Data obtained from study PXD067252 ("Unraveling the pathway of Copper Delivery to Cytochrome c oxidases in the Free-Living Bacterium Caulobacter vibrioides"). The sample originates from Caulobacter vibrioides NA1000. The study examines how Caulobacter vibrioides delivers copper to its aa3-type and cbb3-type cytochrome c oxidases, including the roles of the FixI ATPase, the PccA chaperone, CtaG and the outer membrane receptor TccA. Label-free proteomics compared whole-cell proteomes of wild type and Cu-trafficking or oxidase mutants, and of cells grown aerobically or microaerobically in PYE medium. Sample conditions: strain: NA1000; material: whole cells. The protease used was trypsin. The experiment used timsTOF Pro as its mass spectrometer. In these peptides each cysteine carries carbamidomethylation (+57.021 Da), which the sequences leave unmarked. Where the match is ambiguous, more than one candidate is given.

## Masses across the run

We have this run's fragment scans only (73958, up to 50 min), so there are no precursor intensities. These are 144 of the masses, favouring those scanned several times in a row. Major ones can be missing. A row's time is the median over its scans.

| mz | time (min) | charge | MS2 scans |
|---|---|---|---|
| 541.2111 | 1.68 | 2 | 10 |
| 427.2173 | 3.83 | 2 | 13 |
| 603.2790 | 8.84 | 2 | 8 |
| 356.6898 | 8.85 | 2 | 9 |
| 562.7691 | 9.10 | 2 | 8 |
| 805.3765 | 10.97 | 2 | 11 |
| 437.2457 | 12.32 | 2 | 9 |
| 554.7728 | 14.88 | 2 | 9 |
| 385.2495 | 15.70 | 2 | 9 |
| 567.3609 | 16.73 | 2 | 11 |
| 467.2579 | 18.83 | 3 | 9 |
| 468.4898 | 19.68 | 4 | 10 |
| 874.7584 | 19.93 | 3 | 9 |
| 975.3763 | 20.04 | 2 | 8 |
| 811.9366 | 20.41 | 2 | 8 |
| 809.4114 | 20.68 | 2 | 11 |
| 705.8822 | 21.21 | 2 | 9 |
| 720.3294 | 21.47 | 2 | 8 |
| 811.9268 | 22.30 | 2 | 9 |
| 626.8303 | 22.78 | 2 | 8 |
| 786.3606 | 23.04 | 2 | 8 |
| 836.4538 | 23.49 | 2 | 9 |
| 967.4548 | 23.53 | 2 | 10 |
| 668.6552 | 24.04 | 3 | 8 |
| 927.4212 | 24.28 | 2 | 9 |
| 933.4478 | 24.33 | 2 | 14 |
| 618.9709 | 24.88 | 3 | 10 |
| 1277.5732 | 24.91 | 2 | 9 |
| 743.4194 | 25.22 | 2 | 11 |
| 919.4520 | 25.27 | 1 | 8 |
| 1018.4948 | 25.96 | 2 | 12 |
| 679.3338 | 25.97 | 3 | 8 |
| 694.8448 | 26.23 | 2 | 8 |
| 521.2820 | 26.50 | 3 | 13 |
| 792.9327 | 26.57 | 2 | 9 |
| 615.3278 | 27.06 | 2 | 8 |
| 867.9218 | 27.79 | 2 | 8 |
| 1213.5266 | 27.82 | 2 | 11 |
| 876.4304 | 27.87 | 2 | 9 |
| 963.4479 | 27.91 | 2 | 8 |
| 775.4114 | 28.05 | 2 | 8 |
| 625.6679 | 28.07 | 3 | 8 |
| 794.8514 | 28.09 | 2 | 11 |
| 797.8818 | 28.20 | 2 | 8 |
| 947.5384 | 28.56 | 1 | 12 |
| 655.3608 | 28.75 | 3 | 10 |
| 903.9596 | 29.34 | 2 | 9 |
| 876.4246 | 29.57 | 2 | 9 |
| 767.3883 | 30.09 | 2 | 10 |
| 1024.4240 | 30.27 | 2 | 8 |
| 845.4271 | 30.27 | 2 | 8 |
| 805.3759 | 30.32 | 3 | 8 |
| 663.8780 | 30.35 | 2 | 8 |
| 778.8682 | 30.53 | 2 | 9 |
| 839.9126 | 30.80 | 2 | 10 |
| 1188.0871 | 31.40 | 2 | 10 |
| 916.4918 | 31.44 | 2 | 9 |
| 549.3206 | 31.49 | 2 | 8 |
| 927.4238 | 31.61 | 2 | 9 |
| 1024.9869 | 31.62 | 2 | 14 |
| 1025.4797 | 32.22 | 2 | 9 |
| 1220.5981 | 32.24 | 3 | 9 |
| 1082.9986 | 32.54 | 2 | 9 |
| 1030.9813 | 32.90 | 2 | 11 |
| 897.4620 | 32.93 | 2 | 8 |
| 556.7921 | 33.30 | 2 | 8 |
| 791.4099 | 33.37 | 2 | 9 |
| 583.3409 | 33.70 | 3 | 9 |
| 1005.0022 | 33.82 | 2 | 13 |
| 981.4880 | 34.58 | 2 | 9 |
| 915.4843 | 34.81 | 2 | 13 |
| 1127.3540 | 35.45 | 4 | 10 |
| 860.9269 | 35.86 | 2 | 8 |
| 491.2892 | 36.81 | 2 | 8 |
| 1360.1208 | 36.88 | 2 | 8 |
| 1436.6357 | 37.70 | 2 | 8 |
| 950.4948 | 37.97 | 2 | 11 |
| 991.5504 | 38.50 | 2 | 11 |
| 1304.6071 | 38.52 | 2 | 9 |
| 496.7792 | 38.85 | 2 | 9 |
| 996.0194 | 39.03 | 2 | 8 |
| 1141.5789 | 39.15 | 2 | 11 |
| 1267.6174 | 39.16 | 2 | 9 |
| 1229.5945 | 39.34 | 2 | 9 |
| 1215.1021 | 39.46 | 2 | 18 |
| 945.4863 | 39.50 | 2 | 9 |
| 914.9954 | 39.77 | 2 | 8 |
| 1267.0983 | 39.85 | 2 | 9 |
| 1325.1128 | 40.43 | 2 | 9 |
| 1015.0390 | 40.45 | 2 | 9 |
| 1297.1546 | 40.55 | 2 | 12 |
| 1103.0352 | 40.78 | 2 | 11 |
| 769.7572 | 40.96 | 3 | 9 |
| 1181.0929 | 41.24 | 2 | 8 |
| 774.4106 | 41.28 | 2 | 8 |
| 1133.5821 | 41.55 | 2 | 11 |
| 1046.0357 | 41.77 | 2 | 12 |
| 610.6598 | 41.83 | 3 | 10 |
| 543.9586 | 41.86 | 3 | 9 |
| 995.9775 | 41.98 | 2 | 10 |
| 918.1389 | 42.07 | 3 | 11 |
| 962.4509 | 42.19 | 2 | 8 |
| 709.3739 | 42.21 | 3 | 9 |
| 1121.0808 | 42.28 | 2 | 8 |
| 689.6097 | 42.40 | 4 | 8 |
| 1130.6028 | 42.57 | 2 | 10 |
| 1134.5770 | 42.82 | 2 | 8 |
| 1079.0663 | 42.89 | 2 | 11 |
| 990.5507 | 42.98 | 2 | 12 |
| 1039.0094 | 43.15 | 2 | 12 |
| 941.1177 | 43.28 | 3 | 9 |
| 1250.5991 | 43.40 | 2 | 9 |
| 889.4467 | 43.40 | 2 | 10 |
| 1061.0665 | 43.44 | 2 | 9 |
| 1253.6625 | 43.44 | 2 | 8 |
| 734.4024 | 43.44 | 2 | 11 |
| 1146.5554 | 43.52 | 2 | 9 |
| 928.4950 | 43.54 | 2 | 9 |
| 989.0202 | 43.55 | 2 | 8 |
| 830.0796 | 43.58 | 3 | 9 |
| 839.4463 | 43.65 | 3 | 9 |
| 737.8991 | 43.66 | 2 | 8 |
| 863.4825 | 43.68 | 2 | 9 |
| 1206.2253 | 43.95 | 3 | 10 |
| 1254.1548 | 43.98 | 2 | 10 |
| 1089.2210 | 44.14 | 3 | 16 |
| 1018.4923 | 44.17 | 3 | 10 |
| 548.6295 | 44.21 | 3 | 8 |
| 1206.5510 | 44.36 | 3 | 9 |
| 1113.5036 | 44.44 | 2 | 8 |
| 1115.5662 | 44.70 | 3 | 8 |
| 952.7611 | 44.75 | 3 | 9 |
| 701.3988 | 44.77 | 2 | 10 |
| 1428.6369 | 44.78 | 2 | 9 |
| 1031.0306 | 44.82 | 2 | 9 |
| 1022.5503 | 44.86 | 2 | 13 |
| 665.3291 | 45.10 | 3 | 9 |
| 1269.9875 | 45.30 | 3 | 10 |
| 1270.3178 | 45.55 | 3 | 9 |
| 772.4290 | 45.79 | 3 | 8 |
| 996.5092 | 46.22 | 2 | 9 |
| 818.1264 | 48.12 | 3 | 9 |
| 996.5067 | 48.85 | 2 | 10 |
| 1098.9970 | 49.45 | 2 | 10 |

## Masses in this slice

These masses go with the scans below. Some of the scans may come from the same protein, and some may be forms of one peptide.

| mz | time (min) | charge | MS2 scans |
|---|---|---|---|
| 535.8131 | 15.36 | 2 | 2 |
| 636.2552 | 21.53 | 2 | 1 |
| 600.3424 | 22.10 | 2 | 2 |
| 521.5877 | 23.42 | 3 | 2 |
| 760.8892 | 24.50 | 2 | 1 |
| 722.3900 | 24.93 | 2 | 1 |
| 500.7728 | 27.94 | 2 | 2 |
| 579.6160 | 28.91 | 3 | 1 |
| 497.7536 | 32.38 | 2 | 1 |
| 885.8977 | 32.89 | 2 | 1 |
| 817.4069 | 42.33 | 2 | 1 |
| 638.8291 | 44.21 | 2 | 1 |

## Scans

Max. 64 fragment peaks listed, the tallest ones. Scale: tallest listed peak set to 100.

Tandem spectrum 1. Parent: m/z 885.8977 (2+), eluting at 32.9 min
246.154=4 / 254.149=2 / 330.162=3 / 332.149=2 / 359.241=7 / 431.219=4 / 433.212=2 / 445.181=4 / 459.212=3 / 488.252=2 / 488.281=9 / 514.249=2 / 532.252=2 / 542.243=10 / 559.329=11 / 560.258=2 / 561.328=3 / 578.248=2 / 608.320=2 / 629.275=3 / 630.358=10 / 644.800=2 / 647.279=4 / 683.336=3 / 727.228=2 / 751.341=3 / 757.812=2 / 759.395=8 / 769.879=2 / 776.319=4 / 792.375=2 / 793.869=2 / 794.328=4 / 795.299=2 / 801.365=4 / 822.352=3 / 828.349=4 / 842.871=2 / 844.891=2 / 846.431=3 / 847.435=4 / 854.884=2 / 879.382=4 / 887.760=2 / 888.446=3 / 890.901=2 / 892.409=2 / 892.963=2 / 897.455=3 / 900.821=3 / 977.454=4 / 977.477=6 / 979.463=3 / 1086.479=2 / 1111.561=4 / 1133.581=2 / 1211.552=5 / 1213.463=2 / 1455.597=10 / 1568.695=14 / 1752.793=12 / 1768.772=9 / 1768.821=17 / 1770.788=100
Best hit: TTLDESM(ox)MSEAAEIAR
Confidence: 0.99
Not ruled out: n/a
Peak annotations: 246.15: y2; 359.24: y3; 431.22: b4; 459.21: internal TLDE; 488.28: y4; 542.24: b5-H2O; 559.33: y5; 560.26: b5; 629.28: b6-H2O; 630.36: y6; 647.28: b6; 759.40: y7; 776.32: b7-H2O; 794.33: b7; 846.43: y8; 977.48: y9; 1211.55: y11; 1455.60: y13; 1568.70: y14; 1770.79: prec

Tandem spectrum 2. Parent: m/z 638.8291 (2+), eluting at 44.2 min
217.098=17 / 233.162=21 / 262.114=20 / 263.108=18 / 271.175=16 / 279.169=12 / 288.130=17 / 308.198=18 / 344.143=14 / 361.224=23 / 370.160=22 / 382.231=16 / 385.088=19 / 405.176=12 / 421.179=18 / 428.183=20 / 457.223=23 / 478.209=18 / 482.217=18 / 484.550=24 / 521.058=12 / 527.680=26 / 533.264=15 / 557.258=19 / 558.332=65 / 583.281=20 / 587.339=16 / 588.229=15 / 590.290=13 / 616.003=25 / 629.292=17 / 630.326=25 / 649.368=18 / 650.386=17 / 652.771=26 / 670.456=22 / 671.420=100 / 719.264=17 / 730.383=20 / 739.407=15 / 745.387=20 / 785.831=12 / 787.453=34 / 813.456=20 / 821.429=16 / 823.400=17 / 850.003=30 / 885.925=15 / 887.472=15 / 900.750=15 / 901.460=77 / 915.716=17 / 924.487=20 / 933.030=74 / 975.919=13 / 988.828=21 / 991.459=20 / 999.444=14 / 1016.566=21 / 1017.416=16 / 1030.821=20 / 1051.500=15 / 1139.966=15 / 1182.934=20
Best hit: FDLDDLAAQLR
Confidence: 0.90
Not ruled out: n/a
Peak annotations: 263.11: b2; 271.18: y2-NH3; 344.14: internal DLD; 558.33: y5; 588.23: b5-H2O; 630.33: prec-NH3++; 671.42: y6; 901.46: y8

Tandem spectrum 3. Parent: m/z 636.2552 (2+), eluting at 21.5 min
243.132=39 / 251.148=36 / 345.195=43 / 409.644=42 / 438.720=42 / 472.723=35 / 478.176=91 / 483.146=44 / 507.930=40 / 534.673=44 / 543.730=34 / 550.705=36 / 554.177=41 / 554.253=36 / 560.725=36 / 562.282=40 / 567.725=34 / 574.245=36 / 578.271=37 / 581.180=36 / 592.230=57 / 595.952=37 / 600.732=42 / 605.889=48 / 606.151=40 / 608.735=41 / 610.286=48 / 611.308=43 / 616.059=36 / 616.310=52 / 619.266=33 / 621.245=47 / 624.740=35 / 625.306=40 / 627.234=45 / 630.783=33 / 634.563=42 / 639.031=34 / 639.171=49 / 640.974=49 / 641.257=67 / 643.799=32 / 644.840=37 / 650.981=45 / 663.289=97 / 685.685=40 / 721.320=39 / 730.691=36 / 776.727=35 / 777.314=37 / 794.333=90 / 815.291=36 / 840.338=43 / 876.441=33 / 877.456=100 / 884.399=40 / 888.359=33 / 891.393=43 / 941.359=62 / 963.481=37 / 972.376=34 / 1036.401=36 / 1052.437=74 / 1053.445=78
Best hit: MAQM(ox)MGGGDMAR
Confidence: 0.85
Not ruled out: n/a
Peak annotations: 478.18: b4; 663.29: y7; 777.31: y8-NH3; 794.33: y8; 941.36: y9

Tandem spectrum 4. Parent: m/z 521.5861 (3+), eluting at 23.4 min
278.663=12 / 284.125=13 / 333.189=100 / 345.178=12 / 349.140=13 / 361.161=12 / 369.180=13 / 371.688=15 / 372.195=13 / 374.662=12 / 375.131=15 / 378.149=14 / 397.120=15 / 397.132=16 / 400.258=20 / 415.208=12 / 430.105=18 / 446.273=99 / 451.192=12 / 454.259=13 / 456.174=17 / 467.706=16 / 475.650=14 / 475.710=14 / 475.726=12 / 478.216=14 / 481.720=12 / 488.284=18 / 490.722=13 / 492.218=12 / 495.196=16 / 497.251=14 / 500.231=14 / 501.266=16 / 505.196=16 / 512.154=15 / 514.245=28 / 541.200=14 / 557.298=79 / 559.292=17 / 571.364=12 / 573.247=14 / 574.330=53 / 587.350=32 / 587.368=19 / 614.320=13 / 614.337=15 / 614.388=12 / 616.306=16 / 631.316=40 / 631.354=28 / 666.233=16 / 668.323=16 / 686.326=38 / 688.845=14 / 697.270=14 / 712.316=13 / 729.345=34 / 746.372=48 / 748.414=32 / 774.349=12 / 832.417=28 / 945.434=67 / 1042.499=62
Best hit: no reliable match

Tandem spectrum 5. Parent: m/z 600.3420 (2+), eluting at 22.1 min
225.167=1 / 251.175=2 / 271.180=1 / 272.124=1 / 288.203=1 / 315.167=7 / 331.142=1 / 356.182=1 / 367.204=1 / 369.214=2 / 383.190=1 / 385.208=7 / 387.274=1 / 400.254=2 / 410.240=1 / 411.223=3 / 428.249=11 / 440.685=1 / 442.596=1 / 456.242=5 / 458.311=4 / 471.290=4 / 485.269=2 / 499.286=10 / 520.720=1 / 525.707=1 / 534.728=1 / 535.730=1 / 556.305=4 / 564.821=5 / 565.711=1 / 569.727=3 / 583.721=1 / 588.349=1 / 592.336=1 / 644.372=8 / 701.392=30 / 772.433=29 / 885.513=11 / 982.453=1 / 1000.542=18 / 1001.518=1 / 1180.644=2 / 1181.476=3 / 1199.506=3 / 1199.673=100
Best hit: AKDLAGGEAVIR
Confidence: 0.99
Not ruled out: n/a
Peak annotations: 271.18: y2-NH3; 288.20: y2; 315.17: b3; 387.27: y3; 400.25: a4; 410.24: b4-H2O; 411.22: b4-NH3; 428.25: b4; 458.31: y4; 471.29: a5; 499.29: b5; 556.31: b6; 564.82: y11++; 644.37: y6; 701.39: y7; 772.43: y8; 885.51: y9; 1000.54: y10; 1199.67: prec

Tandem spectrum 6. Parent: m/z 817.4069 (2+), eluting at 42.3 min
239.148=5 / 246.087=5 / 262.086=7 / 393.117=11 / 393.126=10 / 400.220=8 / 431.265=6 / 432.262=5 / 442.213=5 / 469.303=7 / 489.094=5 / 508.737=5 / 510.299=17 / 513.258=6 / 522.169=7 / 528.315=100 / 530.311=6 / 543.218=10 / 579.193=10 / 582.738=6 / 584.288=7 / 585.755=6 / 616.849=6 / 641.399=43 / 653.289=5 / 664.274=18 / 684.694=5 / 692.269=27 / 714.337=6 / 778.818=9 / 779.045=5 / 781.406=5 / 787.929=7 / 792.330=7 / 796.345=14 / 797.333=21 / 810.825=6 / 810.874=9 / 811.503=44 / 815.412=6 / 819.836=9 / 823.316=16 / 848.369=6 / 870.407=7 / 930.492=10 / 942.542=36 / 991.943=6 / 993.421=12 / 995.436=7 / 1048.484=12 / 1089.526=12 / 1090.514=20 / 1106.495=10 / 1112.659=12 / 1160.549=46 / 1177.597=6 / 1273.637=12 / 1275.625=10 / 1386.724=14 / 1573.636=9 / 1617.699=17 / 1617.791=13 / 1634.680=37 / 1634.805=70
Best hit: M(ox)GGMEGIMGLLPGVQK
Confidence: 0.70
Not ruled out: MGGM(ox)EGIMGLLPGVQK (0.30)
Peak annotations for the first candidate: 262.09: b3; 393.13: b4; 431.27: y4; 522.17: b5; 528.32: y5; 579.19: b6; 641.40: y6; 692.27: b7; 811.50: y8; 823.32: b8; 942.54: y9; 993.42: b10; 1106.50: b11; 1112.66: y11

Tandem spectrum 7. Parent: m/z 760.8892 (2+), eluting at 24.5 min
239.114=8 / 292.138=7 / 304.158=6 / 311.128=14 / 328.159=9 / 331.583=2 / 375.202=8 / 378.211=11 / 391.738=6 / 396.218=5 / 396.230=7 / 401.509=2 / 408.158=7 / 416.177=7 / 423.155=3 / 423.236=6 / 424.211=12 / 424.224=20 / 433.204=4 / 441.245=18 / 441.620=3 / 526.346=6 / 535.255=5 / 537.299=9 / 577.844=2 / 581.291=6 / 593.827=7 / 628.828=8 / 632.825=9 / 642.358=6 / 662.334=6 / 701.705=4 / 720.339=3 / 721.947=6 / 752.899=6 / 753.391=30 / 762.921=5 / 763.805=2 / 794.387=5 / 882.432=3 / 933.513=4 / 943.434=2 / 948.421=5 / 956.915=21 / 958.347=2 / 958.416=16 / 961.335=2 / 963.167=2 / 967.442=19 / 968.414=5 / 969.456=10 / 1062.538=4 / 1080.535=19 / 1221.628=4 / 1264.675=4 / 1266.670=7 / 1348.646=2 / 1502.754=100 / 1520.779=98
Best hit: QQAIISSMTKEER
Confidence: 0.99
Not ruled out: n/a
Peak annotations: 239.11: b2-H2O; 304.16: y2; 311.13: b3-NH3; 328.16: b3; 416.18: y3-NH3; 423.24: b4-H2O; 424.22: b4-NH3; 433.20: y3; 441.25: b4; 537.30: b5-NH3; 632.83: y11++; 662.33: y5; 943.43: b9-NH3; 967.44: y8; 1062.54: y9-H2O; 1080.54: y9; 1264.68: y11

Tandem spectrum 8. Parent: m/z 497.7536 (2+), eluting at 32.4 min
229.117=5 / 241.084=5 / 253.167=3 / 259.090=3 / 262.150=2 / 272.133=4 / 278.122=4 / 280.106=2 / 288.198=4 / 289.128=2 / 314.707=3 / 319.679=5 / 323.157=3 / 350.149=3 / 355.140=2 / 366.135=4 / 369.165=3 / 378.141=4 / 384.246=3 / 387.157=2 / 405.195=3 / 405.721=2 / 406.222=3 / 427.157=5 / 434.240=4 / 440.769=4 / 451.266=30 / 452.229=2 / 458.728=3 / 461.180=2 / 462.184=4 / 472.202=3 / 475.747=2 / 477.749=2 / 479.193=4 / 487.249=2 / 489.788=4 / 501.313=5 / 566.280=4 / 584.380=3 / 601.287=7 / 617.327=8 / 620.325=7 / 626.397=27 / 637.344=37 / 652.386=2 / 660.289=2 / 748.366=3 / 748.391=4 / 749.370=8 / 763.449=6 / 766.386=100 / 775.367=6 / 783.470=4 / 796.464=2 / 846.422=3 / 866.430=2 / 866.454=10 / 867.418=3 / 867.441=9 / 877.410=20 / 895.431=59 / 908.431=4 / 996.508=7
Best hit: VEEWYIR
Confidence: 0.99
Not ruled out: n/a
Peak annotations: 229.12: b2; 259.09: internal EE; 288.20: y2; 350.15: internal WY; 434.24: y3-NH3; 451.27: y3; 461.18: internal EWY-H2O; 479.19: internal EWY; 620.33: y4-NH3; 637.34: y4; 748.37: y5-H2O; 749.37: y5-NH3; 766.39: y5; 877.41: y6-H2O; 895.43: y6

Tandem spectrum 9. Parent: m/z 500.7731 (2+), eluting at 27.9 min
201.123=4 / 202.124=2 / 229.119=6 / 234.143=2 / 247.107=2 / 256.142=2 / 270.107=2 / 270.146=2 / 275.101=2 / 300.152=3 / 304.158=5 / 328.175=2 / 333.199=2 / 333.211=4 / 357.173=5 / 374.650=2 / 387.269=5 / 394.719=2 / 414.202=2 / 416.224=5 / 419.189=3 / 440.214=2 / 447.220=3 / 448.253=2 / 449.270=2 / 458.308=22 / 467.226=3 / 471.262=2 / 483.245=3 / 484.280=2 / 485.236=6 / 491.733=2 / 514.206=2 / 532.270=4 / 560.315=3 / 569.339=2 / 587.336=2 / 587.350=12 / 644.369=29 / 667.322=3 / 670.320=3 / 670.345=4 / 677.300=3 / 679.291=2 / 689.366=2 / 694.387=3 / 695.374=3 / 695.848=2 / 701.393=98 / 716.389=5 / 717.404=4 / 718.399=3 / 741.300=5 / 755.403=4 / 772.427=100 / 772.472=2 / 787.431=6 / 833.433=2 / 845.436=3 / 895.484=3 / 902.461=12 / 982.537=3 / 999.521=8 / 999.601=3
Compared with scan 5, this peptide measures about 199.14 Da lighter. Recurring here: scan 5's y3, y4, y6, y7 and y8. Moved by the same mass: that scan's b5 to 300.15 (b3 here), b6 to 357.17 (b4 here).
Best hit: DLAGGEAVIR
Confidence: 0.99
Not ruled out: n/a
Peak annotations: 201.12: a2; 229.12: b2; 300.15: b3; 357.17: b4; 387.27: y3; 414.20: b5; 458.31: y4; 569.34: y5-H2O; 587.35: y5; 644.37: y6; 701.39: y7; 755.40: y8-NH3; 772.43: y8
Likely also present: VGEALLDER (2+), giving 304.16: y2; 419.19: y3; 532.27: y4; 716.39: y6; 845.44: y7; 902.46: y8

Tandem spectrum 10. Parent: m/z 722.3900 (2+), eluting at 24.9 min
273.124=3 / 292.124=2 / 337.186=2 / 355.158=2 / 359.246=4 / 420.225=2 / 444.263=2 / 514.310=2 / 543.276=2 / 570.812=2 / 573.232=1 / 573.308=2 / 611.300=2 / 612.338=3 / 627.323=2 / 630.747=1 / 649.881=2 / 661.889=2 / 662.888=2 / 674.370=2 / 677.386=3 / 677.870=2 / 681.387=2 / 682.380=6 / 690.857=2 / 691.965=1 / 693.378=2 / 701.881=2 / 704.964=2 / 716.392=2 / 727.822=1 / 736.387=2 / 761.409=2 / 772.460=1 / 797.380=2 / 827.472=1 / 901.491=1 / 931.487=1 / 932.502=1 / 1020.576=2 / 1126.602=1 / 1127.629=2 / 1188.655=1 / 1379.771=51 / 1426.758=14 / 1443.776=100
Best hit: RPAAM(ox)EQLATLAR
Confidence: 0.90
Not ruled out: n/a
Peak annotations: 359.25: y3; 543.28: b5; 772.46: y7; 1443.78: prec

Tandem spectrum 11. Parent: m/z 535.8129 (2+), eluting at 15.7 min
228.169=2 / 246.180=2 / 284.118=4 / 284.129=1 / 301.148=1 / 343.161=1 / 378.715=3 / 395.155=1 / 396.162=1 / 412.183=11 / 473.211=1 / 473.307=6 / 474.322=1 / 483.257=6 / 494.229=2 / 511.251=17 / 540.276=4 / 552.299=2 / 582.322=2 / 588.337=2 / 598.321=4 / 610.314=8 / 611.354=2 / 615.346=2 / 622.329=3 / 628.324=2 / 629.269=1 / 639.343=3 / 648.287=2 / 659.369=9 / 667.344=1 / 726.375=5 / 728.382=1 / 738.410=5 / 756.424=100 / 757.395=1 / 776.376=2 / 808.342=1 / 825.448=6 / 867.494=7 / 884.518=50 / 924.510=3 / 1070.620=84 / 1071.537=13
Best hit: SVKPADQVVK
Confidence: 0.99
Not ruled out: n/a
Peak annotations: 228.17: y2-H2O; 246.18: y2; 343.16: internal DQV; 378.72: y7++; 412.18: internal PADQ; 473.31: y4; 511.25: internal PADQV; 588.34: y5; 598.32: b6; 610.31: internal PADQVV; 659.37: y6; 726.38: b7; 738.41: y7-H2O; 756.42: y7; 825.45: b8; 867.49: y8-NH3; 884.52: y8; 924.51: b9; 1070.62: prec

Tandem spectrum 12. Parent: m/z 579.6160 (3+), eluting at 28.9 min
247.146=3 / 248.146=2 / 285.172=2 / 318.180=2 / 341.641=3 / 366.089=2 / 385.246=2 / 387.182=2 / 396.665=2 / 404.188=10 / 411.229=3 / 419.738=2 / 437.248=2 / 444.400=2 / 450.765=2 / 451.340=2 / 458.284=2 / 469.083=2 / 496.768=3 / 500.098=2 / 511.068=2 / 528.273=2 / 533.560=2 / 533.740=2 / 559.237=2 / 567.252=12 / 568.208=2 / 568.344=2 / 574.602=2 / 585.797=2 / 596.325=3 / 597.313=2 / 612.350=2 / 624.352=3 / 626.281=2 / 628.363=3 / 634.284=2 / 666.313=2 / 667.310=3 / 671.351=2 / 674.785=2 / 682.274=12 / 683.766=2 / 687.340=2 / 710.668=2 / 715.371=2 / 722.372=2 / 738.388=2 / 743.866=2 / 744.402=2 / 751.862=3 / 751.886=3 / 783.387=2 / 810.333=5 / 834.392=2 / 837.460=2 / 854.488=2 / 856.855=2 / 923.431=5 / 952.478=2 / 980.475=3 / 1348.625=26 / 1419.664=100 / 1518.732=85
Best hit: AFVAGRPDLQDYGGDR
Confidence: 0.99
Not ruled out: n/a
Peak annotations: 318.18: b3; 341.64: y6++; 396.67: y7-H2O++; 404.19: y4; 567.25: y5; 585.80: b11++; 666.31: y12-NH3++; 682.27: y6; 687.34: b13-NH3++; 810.33: y7; 923.43: y8; 1348.63: y12; 1419.66: y13; 1518.73: y14

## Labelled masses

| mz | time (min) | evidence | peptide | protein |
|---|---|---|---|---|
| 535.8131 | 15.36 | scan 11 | SVKPADQVVK | srp |
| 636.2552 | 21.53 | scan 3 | MAQM(ox)MGGGDMAR | srp |
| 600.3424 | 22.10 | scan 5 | AKDLAGGEAVIR | srp |
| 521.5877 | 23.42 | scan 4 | not assigned | - |
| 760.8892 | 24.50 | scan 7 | QQAIISSMTKEER | srp |
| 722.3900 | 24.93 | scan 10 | RPAAM(ox)EQLATLAR | srp |
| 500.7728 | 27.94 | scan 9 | DLAGGEAVIR | srp |
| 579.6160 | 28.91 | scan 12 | AFVAGRPDLQDYGGDR | SpsF-related cytidylyltransferase (A0A0H3CBW8) |
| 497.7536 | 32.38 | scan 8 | VEEWYIR | - |
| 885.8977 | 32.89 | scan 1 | TTLDESM(ox)MSEAAEIAR | srp |
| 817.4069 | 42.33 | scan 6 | M(ox)GGMEGIMGLLPGVQK (site uncertain) | srp |
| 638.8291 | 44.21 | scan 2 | FDLDDLAAQLR | srp |

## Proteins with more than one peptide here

- Scans 1, 2, 3, 5, 6, 7, 9, 10 and 11: 9 peptides of Signal recognition particle protein (srp, A0A0H3CCF4). These scans cover residues 55-76, 142-154, 196-211, 329-339, 344-359, 377-389 and 442-453 of its 508 residues.